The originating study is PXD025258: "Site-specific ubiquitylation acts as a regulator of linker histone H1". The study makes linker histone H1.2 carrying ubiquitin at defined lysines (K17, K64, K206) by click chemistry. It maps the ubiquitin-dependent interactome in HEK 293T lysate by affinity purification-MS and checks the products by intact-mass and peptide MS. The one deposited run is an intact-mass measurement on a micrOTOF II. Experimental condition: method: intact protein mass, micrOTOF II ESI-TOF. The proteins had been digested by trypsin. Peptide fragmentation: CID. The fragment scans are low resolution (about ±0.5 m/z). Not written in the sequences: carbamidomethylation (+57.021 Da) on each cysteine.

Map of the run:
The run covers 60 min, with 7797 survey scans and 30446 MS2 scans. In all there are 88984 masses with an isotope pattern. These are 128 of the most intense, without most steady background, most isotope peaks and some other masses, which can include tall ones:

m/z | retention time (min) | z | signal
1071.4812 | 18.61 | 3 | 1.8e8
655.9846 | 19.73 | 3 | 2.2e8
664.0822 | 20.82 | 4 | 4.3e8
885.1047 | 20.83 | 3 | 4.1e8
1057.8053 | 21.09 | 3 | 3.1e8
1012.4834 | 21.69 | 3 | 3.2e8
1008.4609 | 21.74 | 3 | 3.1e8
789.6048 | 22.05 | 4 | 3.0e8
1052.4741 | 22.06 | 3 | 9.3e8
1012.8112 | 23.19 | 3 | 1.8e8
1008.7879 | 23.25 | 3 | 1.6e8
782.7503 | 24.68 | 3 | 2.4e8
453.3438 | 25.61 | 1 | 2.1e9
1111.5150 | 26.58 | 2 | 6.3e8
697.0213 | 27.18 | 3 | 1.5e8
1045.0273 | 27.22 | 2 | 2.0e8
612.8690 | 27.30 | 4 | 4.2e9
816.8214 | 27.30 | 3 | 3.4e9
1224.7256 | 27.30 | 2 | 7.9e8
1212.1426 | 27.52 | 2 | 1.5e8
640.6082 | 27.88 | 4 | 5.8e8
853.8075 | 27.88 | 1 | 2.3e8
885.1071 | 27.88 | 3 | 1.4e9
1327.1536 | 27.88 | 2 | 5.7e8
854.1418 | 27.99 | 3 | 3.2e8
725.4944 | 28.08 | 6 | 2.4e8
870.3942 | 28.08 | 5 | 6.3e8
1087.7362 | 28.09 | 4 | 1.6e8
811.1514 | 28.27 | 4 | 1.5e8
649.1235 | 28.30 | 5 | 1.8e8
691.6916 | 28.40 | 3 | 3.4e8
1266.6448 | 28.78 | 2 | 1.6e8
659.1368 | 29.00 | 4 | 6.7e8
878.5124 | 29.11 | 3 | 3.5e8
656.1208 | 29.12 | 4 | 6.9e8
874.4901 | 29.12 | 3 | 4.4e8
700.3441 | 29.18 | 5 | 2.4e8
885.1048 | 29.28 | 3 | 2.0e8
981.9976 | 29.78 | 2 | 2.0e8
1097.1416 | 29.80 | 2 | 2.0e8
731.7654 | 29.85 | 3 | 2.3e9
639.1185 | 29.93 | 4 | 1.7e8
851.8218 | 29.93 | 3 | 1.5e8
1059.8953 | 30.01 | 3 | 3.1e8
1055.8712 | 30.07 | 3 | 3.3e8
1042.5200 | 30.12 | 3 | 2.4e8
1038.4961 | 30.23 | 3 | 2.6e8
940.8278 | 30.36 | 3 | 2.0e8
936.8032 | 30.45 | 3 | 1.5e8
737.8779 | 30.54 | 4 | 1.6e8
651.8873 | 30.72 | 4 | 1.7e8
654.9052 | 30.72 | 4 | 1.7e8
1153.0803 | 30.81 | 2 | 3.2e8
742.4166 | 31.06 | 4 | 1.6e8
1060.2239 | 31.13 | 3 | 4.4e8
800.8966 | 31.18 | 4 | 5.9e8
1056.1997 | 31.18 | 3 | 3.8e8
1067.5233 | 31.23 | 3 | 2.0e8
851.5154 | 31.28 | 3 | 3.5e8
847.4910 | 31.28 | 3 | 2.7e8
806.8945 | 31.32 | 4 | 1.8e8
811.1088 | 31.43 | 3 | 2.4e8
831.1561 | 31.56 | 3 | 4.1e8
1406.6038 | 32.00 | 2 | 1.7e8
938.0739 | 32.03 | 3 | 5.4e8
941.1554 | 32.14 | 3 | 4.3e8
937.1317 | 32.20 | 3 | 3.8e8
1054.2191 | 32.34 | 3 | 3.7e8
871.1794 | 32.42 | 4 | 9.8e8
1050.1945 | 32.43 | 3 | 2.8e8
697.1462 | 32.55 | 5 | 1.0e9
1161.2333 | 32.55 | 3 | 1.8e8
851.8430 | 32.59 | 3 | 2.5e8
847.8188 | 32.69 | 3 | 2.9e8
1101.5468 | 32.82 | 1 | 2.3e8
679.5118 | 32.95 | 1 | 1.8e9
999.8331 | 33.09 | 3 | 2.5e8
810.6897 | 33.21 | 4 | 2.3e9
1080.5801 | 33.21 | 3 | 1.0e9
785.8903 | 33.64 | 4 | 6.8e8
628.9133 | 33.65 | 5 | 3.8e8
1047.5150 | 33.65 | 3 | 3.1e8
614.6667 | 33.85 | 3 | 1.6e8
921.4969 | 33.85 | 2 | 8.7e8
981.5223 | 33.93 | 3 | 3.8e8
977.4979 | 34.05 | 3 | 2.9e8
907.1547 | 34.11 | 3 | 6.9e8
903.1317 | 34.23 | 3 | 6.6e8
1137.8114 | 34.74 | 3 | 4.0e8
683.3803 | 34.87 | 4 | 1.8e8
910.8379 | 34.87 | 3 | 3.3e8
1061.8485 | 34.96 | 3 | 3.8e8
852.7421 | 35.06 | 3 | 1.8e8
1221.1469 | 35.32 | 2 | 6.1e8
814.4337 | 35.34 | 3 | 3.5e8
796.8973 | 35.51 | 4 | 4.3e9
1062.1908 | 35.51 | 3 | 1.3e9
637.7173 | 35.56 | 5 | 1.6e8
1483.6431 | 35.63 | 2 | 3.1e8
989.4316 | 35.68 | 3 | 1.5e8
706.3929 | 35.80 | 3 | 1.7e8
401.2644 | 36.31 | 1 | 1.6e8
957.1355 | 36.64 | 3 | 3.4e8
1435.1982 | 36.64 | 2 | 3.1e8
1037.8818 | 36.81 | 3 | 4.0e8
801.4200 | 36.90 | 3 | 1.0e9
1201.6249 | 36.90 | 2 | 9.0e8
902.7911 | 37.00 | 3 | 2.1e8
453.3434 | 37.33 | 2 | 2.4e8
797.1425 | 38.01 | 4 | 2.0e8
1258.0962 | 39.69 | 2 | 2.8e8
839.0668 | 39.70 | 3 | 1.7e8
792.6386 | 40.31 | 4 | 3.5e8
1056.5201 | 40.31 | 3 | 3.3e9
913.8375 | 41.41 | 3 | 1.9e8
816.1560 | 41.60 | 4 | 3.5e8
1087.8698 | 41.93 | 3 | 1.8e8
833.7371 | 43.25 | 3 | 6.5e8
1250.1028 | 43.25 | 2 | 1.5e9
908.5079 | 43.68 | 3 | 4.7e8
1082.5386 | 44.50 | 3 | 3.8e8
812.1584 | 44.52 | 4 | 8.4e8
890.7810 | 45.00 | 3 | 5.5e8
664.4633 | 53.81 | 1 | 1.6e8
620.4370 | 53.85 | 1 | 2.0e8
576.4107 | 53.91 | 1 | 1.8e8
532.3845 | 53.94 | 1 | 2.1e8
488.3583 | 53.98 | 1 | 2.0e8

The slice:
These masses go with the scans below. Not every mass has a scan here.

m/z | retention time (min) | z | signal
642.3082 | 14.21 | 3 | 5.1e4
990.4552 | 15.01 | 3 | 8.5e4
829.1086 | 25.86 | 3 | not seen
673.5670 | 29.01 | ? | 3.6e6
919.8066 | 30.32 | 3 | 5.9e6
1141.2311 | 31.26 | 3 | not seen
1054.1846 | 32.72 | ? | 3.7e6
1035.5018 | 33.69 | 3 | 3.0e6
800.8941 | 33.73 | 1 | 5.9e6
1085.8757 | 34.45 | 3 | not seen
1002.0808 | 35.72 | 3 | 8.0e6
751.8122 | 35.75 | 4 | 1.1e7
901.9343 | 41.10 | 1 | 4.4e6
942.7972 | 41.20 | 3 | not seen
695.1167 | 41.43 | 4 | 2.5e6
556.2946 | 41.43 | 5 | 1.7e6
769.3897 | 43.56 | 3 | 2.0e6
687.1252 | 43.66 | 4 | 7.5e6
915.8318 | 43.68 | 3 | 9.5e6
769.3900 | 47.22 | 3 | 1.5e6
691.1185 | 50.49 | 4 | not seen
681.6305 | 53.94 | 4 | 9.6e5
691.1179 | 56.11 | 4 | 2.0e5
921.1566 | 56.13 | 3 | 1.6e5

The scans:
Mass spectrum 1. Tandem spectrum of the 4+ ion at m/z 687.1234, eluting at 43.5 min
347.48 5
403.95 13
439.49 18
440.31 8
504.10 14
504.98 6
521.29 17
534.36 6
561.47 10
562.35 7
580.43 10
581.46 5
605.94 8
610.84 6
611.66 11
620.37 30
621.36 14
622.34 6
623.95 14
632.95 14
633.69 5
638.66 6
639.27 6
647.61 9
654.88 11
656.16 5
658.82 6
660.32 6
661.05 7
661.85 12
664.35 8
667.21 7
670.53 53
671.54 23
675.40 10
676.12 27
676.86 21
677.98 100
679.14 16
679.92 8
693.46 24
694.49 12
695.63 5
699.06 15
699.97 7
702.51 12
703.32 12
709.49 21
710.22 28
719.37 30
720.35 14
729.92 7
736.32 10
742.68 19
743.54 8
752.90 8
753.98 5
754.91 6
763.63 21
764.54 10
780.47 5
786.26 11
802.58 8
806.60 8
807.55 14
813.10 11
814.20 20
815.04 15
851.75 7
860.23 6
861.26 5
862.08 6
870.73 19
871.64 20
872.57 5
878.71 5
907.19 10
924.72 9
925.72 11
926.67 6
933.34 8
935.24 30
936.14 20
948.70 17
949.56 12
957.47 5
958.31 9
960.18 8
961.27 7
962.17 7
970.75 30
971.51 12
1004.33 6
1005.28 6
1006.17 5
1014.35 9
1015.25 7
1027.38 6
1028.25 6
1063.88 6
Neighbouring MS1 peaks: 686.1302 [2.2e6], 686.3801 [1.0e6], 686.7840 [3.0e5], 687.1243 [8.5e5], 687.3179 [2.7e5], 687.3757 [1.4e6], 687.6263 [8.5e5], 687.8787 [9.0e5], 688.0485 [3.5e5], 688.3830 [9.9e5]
Peak labels: 403.95 = b8^2, 439.49 = b9^2, 504.10 = b10^2 or y4-NH3, 521.29 = y4, 561.47 = b11^2, 580.43 = b6, 581.46 = b6 iso1, 620.37 = y5, 621.36 = y5 iso1, 670.53 = y12^2, 675.40 = b13^2 or b7-H2O, 693.46 = b7, 694.49 = b7 iso1, 699.06 = y13^2, 719.37 = y6, 720.35 = y6 iso1, 763.63 = y14^2, 806.60 = b8, 813.10 = y15^2, 870.73 = y16^2, 871.64 = b17^2, 907.19 = b18^2, 935.24 = y17^2, 970.75 = y18^2, 1014.35 = b20^2
Match: AGKPLLIIAEDVEGEALATLVVNTMR with a sodium ion in place of a proton (+21.982 Da) (unlocalised) - 90%

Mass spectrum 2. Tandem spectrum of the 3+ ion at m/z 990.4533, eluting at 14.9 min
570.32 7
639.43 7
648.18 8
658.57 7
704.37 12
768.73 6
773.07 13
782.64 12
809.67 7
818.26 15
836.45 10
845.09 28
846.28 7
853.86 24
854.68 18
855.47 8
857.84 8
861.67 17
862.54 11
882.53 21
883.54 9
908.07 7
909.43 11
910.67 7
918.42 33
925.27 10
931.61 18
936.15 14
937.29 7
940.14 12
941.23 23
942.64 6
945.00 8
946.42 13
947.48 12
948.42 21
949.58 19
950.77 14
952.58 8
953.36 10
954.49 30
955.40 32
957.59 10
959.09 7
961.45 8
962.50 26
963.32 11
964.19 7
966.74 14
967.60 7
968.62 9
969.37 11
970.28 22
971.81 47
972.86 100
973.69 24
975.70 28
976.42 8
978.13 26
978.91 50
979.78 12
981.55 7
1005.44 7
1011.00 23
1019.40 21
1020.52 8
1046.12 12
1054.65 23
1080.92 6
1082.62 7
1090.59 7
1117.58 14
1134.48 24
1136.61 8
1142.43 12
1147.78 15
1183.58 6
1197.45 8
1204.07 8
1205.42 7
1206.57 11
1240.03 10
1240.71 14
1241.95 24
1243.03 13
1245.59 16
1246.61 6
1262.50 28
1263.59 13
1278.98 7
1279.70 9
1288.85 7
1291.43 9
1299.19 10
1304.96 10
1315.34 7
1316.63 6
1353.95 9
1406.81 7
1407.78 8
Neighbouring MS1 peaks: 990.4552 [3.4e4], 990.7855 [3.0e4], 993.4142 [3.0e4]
Peak labels: 782.64 = y16^2, 853.86 = b15^2, 882.53 = b16^2, 918.42 = b17^2, 942.64 = b8, 975.70 = b18^2, 1011.00 = b19^2, 1054.65 = b20^2, 1142.43 = y22^2, 1204.07 = b23^2, 1206.57 = y12 or y23^2, 1241.95 = y24^2, 1406.81 = b12, 1407.78 = b12 iso1
Match: LMEIAQQQHAQQQTAGADASANNAKDDD - 90%

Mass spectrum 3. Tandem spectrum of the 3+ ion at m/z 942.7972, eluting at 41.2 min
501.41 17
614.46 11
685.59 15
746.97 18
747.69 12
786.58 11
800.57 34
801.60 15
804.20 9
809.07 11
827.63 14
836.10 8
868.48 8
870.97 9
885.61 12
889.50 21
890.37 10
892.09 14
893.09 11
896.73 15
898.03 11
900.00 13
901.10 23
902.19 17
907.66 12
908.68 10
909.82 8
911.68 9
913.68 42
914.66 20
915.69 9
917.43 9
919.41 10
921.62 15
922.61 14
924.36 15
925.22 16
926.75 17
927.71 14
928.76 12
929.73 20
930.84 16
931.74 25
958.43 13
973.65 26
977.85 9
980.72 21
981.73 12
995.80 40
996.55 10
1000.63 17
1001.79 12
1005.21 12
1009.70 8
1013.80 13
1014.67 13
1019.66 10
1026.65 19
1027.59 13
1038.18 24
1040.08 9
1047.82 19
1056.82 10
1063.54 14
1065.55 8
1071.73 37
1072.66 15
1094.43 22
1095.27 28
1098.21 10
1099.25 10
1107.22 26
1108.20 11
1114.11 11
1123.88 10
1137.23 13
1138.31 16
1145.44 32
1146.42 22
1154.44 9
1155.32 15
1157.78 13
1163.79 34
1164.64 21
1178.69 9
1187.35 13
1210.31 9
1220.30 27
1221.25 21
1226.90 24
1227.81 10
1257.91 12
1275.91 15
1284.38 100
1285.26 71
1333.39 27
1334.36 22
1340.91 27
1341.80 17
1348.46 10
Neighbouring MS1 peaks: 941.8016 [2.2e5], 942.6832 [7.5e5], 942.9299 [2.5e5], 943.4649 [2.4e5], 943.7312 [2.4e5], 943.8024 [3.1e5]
Peak labels: 501.41 = y4, 614.46 = y5, 685.59 = y6, 800.57 = y7, 801.60 = y7 iso1, 809.07 = y14^2, 901.10 = b15^2, 913.68 = y8, 914.66 = y8 iso1, 973.65 = y17^2, 1026.65 = y9, 1027.59 = y9 iso1, 1038.18 = y18^2, 1071.73 = b18^2, 1107.22 = b19^2, 1145.44 = y20^2, 1157.78 = y10, 1163.79 = b20^2, 1220.30 = b21^2, 1226.90 = y21^2, 1284.38 = y22^2 or b22^2, 1340.91 = b23^2, 1348.46 = y23^2
Match: MQDYTLEAEEGRDMMLLDALIQLK - 99%

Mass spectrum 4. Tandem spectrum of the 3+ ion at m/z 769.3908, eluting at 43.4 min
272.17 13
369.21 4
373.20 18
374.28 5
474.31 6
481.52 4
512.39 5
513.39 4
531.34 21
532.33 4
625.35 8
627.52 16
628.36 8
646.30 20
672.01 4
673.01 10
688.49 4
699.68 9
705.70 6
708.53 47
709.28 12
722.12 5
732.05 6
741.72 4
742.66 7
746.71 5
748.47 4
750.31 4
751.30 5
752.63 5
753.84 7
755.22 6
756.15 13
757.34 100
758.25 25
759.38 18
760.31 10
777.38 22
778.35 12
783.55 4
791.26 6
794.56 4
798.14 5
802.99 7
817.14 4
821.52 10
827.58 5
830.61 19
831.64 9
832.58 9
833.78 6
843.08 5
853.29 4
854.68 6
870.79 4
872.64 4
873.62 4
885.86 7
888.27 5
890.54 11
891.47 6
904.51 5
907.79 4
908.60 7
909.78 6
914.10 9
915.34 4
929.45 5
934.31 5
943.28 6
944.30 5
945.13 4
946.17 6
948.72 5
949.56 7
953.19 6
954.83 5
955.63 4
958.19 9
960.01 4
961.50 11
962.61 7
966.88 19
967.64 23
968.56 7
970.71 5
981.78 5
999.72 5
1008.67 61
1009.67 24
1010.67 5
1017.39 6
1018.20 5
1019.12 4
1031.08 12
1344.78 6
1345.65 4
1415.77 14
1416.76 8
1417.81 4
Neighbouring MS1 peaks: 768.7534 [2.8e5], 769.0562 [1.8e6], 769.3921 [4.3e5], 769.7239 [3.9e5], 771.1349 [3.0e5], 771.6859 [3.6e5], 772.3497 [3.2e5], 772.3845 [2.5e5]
Peak labels: 272.17 = y2, 373.20 = y3, 374.28 = y3 iso1, 474.31 = y4, 512.39 = b5, 531.34 = y5, 532.33 = y5 iso1, 625.35 = b6, 646.30 = y6, 673.01 = b13^2, 699.68 = b14-H2O^2, 708.53 = b14^2, 756.15 = b15-H2O^2, 777.38 = y7, 778.35 = y7 iso1, 783.55 = b8, 821.52 = b16-H2O^2, 830.61 = b16^2, 890.54 = y8, 891.47 = y8 iso1, 958.19 = b19-H2O^2, 961.50 = y9, 962.61 = y9 iso1, 966.88 = b19^2, 1008.67 = b20-H2O^2, 1031.08 = y20-H2O^2, 1344.78 = b13, 1345.65 = b13 iso1, 1415.77 = b14, 1416.76 = b14 iso1
Match: IIGIDLGTTNSCVAIMDGTTPR picked at isotope +1 - 90%

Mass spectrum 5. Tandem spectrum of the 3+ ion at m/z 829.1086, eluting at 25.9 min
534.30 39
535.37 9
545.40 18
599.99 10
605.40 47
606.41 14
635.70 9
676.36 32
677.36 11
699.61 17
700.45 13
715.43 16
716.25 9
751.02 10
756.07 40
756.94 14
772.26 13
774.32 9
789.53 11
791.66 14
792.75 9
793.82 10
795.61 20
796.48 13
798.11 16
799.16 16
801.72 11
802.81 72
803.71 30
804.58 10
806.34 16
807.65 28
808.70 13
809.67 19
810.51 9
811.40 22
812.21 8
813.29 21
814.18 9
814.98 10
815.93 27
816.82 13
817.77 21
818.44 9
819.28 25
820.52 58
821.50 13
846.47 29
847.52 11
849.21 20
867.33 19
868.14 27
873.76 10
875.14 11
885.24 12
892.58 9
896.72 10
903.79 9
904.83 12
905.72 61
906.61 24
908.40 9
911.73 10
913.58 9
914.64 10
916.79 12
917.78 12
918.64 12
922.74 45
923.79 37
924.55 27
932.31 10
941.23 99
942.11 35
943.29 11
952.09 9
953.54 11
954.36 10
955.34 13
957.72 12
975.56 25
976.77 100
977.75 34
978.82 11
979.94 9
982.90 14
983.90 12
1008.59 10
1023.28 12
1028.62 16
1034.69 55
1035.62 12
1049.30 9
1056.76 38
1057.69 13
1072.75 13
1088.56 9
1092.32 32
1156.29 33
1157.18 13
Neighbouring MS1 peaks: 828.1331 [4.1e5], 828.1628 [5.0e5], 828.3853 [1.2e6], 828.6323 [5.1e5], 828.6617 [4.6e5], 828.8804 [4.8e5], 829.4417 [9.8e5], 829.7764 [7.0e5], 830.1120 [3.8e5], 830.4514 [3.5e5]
Peak labels: 534.30 = y4, 535.37 = y4 iso1, 599.99 = b13^2, 605.40 = y5, 606.41 = y5 iso1, 676.36 = y6, 677.36 = y6 iso1, 699.61 = b15^2 or y14-H2O^2, 756.07 = b16^2, 789.53 = y7, 820.52 = b17^2, 846.47 = y8, 847.52 = y8 iso1, 849.21 = b18^2, 905.72 = b19^2, 941.23 = b20^2, 975.56 = y9, 976.77 = b21^2, 1056.76 = b22^2, 1088.56 = y10, 1092.32 = b23^2, 1156.29 = b24^2
Match: HHLAAGIVLTGGAAQIEGLAACAQR - 99%

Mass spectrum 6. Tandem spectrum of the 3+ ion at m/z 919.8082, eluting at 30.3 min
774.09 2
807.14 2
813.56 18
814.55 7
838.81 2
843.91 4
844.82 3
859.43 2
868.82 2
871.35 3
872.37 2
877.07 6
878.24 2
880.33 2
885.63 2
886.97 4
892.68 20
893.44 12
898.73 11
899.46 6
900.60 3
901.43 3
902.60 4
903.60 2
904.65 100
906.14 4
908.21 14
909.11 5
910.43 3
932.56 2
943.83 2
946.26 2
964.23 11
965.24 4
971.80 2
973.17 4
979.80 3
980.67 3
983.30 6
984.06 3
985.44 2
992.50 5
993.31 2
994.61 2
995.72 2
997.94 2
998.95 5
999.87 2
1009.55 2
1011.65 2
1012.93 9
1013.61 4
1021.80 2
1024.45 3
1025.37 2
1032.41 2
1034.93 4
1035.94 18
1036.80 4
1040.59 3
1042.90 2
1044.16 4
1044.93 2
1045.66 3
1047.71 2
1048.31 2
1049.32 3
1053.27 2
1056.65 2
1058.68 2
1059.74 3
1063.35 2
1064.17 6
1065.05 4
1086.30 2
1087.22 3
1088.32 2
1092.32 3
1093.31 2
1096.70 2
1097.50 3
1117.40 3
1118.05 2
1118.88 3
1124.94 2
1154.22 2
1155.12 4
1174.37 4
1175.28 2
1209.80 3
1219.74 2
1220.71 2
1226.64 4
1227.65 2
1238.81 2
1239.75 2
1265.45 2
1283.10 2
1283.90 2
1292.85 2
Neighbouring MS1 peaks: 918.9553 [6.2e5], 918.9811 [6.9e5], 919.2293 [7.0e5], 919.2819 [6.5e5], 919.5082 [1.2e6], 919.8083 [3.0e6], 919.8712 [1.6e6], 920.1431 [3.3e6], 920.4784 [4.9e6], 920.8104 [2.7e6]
Peak labels: 813.56 = y6, 814.55 = y6 iso1, 964.23 = b17-H2O^2, 1012.93 = b18-H2O^2 or b18-NH3^2, 1040.59 = y8, 1226.64 = y10, 1227.65 = y10 iso1
Match: EPLAIM(ox)KPEIVFFGENLPEQFHR - 99%

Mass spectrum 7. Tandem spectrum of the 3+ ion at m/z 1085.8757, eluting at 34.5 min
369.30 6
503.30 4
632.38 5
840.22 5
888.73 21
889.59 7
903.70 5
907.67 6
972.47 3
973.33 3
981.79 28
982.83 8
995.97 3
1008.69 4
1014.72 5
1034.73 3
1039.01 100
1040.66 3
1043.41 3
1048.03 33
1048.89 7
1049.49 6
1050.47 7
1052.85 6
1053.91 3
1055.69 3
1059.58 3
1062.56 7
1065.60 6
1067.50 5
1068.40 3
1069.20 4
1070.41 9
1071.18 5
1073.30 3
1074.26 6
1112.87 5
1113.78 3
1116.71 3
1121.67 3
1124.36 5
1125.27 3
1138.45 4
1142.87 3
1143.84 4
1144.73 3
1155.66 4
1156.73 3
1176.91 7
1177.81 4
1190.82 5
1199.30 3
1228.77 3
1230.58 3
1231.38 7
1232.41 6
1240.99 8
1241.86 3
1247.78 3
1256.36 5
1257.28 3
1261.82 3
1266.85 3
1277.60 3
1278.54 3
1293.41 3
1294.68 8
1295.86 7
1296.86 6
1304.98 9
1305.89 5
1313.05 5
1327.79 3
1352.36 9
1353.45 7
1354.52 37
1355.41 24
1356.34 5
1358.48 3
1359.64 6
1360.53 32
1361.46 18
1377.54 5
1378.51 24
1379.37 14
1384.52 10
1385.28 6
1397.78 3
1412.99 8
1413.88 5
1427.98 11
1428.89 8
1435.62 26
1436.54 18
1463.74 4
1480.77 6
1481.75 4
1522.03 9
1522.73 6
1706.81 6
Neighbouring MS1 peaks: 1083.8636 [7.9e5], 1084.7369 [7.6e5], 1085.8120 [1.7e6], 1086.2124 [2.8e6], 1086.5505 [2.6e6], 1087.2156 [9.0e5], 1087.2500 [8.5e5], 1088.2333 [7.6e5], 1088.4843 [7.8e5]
Peak labels: 503.30 = y4, 632.38 = y5, 888.73 = y15^2, 972.47 = y8, 981.79 = y16^2, 1048.03 = y26^3, 1049.49 = b9-H2O, 1050.47 = b9-NH3, 1067.50 = b9, 1068.40 = b9 iso1, 1277.60 = b11-NH3, 1294.68 = b11, 1295.86 = b11 iso1, 1304.98 = y21^2, 1327.79 = y11, 1378.51 = y22^2, 1427.98 = y23^2, 1480.77 = b12, 1481.75 = b12 iso1, 1522.03 = y25^2
Match: NVGMVFQQYNLWPHLTVQQNLIEAPCR - 99%

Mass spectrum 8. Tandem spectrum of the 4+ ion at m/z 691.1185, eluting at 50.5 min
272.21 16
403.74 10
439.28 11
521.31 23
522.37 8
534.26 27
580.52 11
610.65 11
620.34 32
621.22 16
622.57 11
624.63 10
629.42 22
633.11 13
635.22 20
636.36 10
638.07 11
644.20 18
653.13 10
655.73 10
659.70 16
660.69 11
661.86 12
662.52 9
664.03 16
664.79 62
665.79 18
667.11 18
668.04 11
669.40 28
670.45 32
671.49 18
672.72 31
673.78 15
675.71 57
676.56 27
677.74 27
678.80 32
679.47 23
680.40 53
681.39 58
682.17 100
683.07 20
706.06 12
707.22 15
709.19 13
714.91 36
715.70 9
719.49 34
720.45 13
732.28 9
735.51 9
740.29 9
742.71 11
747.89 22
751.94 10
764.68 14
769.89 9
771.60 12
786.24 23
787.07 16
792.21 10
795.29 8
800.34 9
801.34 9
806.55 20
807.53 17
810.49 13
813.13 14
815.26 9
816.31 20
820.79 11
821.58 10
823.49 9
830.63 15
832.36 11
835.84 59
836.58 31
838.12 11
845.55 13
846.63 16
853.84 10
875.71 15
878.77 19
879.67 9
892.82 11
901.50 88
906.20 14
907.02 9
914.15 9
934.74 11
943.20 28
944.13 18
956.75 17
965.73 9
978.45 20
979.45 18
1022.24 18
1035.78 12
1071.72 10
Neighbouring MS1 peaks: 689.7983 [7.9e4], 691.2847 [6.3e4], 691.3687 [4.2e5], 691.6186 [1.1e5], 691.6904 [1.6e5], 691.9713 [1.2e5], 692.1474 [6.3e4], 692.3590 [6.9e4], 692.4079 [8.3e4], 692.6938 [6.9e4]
Relative to scan 1, this peptide measures about 15.98 Da heavier. The peaks in common include that scan's b6, b8, y4, y5 and y6. Moved by the same mass, divided by the ion's charge: scan 1's b20^2 to 1022.24, y14^2 to 771.60, y17^2 to 943.20, y18^2 to 978.45.
Peak labels: 521.31 = y4, 522.37 = y4 iso1, 580.52 = b6, 620.34 = y5, 621.22 = y5 iso1, 675.71 = b13^2, 719.49 = y6, 720.45 = y6 iso1, 771.60 = y14^2, 806.55 = b8, 832.36 = y7, 943.20 = y17^2, 965.73 = b19^2, 978.45 = y18^2, 1022.24 = b20^2, 1071.72 = b21^2
Match: AGKPLLIIAEDVEGEALATLVVNTMR plus a calcium ion in place of two protons (+37.947 Da), site not determined - 90%

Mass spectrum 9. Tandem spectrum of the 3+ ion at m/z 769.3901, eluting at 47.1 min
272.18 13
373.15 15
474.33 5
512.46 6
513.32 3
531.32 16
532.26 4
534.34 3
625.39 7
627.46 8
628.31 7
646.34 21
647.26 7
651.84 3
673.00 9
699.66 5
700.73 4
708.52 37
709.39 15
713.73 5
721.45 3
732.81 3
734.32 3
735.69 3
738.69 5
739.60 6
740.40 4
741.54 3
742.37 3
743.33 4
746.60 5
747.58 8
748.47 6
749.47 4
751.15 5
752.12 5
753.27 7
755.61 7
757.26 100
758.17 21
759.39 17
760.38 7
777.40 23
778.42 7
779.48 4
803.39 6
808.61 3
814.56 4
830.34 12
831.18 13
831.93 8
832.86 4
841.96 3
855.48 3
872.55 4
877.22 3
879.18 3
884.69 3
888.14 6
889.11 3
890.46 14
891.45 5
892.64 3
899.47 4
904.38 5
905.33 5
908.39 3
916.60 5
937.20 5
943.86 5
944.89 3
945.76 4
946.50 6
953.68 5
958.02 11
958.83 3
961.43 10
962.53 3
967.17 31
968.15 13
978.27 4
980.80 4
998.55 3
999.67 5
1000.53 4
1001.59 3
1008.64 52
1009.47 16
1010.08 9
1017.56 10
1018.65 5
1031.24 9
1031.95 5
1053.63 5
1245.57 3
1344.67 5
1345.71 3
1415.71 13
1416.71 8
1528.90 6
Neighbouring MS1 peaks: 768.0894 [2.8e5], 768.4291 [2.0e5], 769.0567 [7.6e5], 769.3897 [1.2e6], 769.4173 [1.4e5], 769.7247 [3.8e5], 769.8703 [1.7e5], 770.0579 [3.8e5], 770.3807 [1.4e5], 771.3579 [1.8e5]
Peak labels: 272.18 = y2, 373.15 = y3, 474.33 = y4, 512.46 = b5, 531.32 = y5, 532.26 = y5 iso1, 625.39 = b6, 646.34 = y6, 647.26 = y6 iso1, 673.00 = b13^2, 708.52 = b14^2, 777.40 = y7, 778.42 = y7 iso1, 830.34 = b16^2, 890.46 = y8, 891.45 = y8 iso1, 958.02 = b19-H2O^2, 961.43 = y9, 962.53 = y9 iso1, 967.17 = b19^2, 998.55 = b10, 1008.64 = b20-H2O^2, 1017.56 = b20^2, 1031.24 = y20-H2O^2, 1245.57 = b12, 1344.67 = b13, 1345.71 = b13 iso1, 1415.71 = b14, 1416.71 = b14 iso1, 1528.90 = b15
Match: IIGIDLGTTNSCVAIMDGTTPR picked at isotope +1 - 90%

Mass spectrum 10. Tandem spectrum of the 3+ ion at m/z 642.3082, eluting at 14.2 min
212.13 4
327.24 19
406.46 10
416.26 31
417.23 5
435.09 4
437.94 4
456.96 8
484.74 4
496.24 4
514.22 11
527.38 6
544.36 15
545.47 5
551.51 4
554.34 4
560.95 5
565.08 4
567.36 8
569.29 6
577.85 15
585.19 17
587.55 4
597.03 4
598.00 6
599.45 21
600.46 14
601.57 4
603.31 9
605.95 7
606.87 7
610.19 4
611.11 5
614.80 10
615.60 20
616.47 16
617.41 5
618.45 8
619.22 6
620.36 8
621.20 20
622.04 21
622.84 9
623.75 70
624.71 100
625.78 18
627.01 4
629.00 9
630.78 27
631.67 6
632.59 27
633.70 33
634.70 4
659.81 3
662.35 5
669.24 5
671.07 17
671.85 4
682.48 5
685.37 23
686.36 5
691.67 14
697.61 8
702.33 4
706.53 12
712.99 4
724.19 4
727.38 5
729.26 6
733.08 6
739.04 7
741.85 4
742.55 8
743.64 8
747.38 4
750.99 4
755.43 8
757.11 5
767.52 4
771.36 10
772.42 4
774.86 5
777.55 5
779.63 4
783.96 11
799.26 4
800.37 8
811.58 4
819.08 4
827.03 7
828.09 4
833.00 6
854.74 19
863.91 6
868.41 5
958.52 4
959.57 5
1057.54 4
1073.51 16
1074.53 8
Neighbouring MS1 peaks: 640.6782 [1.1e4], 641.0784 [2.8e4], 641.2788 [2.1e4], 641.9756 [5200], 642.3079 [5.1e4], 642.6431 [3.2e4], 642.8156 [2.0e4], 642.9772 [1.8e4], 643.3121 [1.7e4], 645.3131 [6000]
Peak labels: 416.26 = y4, 417.23 = y4 iso1, 514.22 = b6, 544.36 = y5, 545.47 = y5 iso1, 567.36 = b7-H2O, 577.85 = y12^2, 585.19 = b7, 633.70 = y13-H2O^2 or y13-NH3^2, 671.07 = y14^2, 691.67 = b16^2, 706.53 = y15^2, 741.85 = y16^2, 755.43 = b17^2, 771.36 = b9, 772.42 = b9 iso1, 783.96 = b18^2, 811.58 = y8, 868.41 = y9, 1057.54 = b12
Match: AQATAAAGEGDNGPGLQGPSR - 99%

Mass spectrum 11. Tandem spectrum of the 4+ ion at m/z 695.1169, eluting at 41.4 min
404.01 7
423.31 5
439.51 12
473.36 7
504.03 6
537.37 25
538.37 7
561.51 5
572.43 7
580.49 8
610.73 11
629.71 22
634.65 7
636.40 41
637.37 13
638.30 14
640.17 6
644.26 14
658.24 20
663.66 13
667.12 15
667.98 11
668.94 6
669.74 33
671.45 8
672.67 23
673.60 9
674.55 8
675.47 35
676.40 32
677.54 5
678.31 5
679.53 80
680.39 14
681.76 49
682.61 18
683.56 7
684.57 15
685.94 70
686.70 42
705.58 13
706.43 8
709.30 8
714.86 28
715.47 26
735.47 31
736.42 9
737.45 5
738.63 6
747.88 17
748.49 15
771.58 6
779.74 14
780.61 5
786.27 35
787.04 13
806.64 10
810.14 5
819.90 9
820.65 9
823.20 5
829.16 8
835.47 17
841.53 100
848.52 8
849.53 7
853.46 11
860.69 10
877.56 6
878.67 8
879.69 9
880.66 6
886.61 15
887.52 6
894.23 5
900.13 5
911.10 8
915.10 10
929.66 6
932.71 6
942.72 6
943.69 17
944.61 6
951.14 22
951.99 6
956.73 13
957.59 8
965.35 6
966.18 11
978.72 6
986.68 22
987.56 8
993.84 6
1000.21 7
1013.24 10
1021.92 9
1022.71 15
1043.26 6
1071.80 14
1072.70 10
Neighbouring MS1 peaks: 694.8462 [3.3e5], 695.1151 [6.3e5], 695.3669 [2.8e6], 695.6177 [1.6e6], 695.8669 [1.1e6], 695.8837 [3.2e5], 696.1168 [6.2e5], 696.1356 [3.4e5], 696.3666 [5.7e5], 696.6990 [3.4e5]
Compared with scan 8, the neutral mass is about 15.99 Da heavier. Shared peaks include that scan's b6, b8, b13^2 and b21^2. Moved by the same mass, divided by the ion's charge: that scan's y4 to 537.37, y5 to 636.40, y6 to 735.47, y7 to 848.52, y14^2 to 779.74.
Peak labels: 423.31 = y3, 537.37 = y4, 538.37 = y4 iso1, 580.49 = b6, 636.40 = y5, 637.37 = y5 iso1, 675.47 = b13^2, 714.86 = y13^2, 735.47 = y6, 736.42 = y6 iso1, 779.74 = y14^2, 806.64 = b8, 829.16 = y15^2, 848.52 = y7, 879.69 = b17^2, 886.61 = y16^2, 915.10 = b18^2, 951.14 = y17^2, 986.68 = y18^2, 1043.26 = y19^2, 1071.80 = b21^2
Match: AGKPLLIIAEDVEGEALATLVVNTM(ox)R + a calcium ion in place of two protons (+37.947 Da) (site open) - 90%

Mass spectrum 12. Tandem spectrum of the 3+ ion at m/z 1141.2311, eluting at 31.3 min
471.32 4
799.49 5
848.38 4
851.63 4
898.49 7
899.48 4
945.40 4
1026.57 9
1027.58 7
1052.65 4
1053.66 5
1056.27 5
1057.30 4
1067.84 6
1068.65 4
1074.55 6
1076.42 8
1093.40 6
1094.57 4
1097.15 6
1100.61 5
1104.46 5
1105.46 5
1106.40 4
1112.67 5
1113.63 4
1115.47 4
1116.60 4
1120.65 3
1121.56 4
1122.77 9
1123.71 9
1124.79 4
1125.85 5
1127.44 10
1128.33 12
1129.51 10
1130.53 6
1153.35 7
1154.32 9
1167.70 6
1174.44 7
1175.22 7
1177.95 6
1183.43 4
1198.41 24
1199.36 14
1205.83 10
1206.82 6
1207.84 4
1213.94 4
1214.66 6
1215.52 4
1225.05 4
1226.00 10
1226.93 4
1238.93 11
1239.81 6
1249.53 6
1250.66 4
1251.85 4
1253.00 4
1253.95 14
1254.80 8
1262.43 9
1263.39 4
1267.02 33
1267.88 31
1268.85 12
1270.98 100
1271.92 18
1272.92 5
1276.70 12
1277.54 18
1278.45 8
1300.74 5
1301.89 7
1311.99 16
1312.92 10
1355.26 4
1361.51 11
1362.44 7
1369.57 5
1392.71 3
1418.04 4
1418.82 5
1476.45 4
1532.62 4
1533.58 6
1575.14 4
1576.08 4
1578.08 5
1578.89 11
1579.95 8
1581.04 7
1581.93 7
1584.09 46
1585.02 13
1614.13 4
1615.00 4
Peak labels: 471.32 = y4, 799.49 = b7, 898.49 = b8, 899.48 = b8 iso1, 1026.57 = y9 or b9, 1123.71 = b10, 1124.79 = b10 iso1, 1198.41 = y21^2 or b21^2, 1253.95 = y22-H2O^2, 1276.70 = b12-NH3, 1311.99 = y23^2, 1361.51 = b24^2, 1476.45 = b26^2
Match: GHYTQLVVQPLGWYN(deam)EPLTVVMHGDDAPQR - 45%; else GHYTQLVVQ(deam)PLGWYNEPLTVVMHGDDAPQR - 15%

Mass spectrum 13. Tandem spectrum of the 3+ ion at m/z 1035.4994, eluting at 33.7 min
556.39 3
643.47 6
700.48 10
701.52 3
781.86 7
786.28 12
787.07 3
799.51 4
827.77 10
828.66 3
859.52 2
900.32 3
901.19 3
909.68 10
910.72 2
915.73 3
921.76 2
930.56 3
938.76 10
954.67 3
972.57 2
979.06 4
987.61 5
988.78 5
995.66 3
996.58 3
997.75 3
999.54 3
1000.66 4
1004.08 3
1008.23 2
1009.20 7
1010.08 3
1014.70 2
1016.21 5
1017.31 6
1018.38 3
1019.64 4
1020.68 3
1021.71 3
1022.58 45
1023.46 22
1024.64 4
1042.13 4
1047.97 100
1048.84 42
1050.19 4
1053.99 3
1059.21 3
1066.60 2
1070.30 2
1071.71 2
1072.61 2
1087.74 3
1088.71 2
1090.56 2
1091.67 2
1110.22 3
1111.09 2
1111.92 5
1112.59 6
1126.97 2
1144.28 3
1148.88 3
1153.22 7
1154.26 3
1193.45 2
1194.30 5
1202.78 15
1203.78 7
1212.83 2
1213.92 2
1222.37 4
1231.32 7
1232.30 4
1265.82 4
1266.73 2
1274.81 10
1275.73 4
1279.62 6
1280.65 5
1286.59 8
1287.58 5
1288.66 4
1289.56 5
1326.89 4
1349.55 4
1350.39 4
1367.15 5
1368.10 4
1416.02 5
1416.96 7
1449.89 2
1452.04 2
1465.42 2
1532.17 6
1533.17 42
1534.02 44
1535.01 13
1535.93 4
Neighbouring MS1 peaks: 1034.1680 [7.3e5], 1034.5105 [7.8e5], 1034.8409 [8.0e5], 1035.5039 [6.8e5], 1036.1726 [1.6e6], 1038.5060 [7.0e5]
Peak labels: nothing assigned
Match: none found

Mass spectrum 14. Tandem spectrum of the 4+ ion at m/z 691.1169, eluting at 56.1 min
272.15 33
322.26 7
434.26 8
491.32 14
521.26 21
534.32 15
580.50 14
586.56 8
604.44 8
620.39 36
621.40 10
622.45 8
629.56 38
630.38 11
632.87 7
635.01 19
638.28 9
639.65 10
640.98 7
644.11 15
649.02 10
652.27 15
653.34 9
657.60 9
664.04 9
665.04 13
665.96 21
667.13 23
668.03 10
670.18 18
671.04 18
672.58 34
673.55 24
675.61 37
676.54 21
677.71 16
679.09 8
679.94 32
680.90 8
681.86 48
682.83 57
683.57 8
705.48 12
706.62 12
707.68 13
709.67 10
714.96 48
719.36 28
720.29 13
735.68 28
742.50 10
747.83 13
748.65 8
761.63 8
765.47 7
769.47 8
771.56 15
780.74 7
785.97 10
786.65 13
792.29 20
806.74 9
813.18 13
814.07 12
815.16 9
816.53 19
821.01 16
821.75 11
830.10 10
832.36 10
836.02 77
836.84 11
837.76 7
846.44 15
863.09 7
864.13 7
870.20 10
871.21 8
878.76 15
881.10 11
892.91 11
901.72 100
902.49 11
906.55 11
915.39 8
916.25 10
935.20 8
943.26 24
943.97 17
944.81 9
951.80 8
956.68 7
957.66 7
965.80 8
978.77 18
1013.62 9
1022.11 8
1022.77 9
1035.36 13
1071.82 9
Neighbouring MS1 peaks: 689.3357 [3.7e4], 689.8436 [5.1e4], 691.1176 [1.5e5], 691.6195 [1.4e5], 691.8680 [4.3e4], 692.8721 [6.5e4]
The same precursor as scan 8, but 6 min later. The peaks in common include that scan's b20^2, b21^2, y4, y5, y6, y7, y14^2 and y17^2.
Peak labels: 521.26 = y4, 580.50 = b6, 620.39 = y5, 621.40 = y5 iso1, 675.61 = b13^2, 719.36 = y6, 720.29 = y6 iso1, 771.56 = y14^2, 821.01 = y15^2, 832.36 = y7, 878.76 = y16^2 or y24^3, 943.26 = y17^2, 956.68 = b19-H2O^2, 965.80 = b19^2, 1022.11 = b20^2, 1071.82 = b21^2
Match: AGKPLLIIAEDVEGEALATLVVNTMR and a calcium ion in place of two protons (+37.947 Da), position not fixed by the fragments - 90%

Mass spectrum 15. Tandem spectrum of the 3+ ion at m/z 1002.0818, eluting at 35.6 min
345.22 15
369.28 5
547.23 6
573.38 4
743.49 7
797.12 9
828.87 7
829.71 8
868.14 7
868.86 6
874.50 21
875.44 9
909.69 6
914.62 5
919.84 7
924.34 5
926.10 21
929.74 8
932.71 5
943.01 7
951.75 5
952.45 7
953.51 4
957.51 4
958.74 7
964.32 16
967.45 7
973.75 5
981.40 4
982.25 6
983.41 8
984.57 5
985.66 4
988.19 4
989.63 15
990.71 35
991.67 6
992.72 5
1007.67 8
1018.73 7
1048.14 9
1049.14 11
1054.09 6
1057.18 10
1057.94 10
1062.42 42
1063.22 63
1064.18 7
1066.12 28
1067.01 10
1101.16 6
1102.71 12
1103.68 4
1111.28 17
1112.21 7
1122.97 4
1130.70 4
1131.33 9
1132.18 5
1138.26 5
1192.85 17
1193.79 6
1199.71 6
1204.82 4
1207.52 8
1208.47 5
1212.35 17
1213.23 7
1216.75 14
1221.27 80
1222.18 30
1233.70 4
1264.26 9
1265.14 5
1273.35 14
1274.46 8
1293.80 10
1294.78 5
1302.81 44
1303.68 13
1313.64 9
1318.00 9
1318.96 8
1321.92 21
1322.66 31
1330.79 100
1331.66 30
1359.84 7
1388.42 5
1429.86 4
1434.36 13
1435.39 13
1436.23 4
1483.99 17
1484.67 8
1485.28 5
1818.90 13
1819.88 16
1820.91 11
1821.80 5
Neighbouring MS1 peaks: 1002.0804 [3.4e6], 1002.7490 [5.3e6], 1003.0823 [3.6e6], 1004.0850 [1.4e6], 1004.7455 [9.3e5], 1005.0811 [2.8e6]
Peak labels: 345.22 = y3, 547.23 = b6-NH3, 573.38 = y5, 743.49 = y7, 868.14 = y15^2, 874.50 = y8, 875.44 = y8 iso1, 932.71 = y16^2, 983.41 = y17^2, 989.63 = y9, 1018.73 = y18^2, 1054.09 = y19^2, 1057.18 = b20-H2O^2, 1066.12 = b20^2, 1102.71 = y10, 1103.68 = y10 iso1, 1111.28 = y20^2, 1131.33 = b21^2, 1192.85 = y21^2, 1207.52 = b23-H2O^2, 1216.75 = b23^2 or y11-NH3, 1221.27 = y22^2, 1233.70 = y11, 1264.26 = b24-H2O^2, 1273.35 = b24^2, 1293.80 = y23-H2O^2, 1302.81 = y23^2, 1330.79 = b25^2, 1359.84 = y24^2
Match: GGDGNYGYNAATEEYGNMIDMGILDPTK plus a calcium ion in place of two protons (+37.947 Da), site not determined - 90%

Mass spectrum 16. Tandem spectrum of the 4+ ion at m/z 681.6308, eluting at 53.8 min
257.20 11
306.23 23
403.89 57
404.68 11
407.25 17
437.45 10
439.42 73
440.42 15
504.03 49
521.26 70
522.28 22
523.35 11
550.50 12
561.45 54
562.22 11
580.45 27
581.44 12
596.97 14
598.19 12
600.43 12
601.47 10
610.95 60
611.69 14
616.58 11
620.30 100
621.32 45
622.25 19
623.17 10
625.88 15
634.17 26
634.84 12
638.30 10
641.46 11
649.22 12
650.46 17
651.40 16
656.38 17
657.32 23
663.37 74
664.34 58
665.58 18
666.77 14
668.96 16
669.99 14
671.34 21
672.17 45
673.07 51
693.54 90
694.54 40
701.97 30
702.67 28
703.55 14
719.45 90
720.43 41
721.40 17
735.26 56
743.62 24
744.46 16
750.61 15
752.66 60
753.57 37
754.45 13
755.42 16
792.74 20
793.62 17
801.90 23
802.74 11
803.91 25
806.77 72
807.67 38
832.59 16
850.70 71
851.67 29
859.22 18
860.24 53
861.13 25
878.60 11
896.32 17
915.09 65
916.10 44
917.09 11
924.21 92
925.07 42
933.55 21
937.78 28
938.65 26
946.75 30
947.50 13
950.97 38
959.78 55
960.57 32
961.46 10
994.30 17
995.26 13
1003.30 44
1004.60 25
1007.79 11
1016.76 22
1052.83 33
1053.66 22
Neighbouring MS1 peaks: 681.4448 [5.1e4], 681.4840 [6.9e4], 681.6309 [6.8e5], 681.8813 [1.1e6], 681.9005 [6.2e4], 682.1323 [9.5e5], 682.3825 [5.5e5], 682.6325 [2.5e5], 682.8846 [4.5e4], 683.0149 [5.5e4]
Relative to scan 1, the neutral mass is about 21.97 Da lighter. The peaks in common include scan 1's b6, b7, b8^2, b9^2, b11^2, y4, y5 and y6. Moved by the same mass, divided by the ion's charge: scan 1's b18^2 to 896.32, b20^2 to 1003.30, y14^2 to 752.66, y15^2 to 801.90, y17^2 to 924.21.
Peak labels: 257.20 = b3, 306.23 = y2, 403.89 = b8^2, 407.25 = y3, 439.42 = b9^2, 504.03 = b10^2, 521.26 = y4, 522.28 = y4 iso1, 561.45 = b11^2, 580.45 = b6, 581.44 = b6 iso1, 610.95 = b12^2, 620.30 = y5, 621.32 = y5 iso1, 693.54 = b7, 694.54 = b7 iso1, 719.45 = y6, 720.43 = y6 iso1, 752.66 = y14^2, 801.90 = y15^2, 803.91 = b16^2, 832.59 = y7, 896.32 = b18^2, 924.21 = y17^2, 933.55 = y8, 946.75 = b19^2, 959.78 = y18^2, 1003.30 = b20^2, 1004.60 = y9, 1052.83 = b21^2
Match: AGKPLLIIAEDVEGEALATLVVNTMR - 99%

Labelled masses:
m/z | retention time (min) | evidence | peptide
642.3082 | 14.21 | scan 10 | AQATAAAGEGDNGPGLQGPSR
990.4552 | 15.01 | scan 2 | LMEIAQQQHAQQQTAGADASANNAKDDD
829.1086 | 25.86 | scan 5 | HHLAAGIVLTGGAAQIEGLAACAQR
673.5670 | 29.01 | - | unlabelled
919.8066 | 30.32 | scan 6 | EPLAIM(ox)KPEIVFFGENLPEQFHR
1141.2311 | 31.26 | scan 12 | GHYTQLVVQPLGWYN(deam)EPLTVVMHGDDAPQR (only a guess)
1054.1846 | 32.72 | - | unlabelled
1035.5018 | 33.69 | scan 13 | unlabelled
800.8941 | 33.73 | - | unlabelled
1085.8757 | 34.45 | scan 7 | NVGMVFQQYNLWPHLTVQQNLIEAPCR
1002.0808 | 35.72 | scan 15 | GGDGNYGYNAATEEYGNMIDMGILDPTK + a calcium ion in place of two protons (+37.947 Da) (site open)
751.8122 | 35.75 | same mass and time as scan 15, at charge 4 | GGDGNYGYNAATEEYGNMIDMGILDPTK with a calcium ion in place of two protons (+37.947 Da); the site is not settled
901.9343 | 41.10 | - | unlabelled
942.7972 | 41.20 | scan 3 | MQDYTLEAEEGRDMMLLDALIQLK
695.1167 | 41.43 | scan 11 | AGKPLLIIAEDVEGEALATLVVNTM(ox)R with a calcium ion in place of two protons (+37.947 Da) (unlocalised)
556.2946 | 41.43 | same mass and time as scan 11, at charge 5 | AGKPLLIIAEDVEGEALATLVVNTM(ox)R with a calcium ion in place of two protons (+37.947 Da); the site is not settled
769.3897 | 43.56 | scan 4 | IIGIDLGTTNSCVAIMDGTTPR picked at isotope +1
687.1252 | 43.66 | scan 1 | AGKPLLIIAEDVEGEALATLVVNTMR, carrying a sodium ion in place of a proton (+21.982 Da) at an undetermined site
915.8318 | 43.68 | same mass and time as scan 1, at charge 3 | AGKPLLIIAEDVEGEALATLVVNTMR and a sodium ion in place of a proton (+21.982 Da), position not fixed by the fragments
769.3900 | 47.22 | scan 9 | IIGIDLGTTNSCVAIMDGTTPR picked at isotope +1
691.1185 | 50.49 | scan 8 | AGKPLLIIAEDVEGEALATLVVNTMR with a calcium ion in place of two protons (+37.947 Da); the site is not settled
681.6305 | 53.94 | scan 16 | AGKPLLIIAEDVEGEALATLVVNTMR
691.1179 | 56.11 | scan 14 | AGKPLLIIAEDVEGEALATLVVNTMR plus a calcium ion in place of two protons (+37.947 Da), site not determined
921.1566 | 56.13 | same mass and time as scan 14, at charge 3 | AGKPLLIIAEDVEGEALATLVVNTMR and a calcium ion in place of two protons (+37.947 Da), position not fixed by the fragments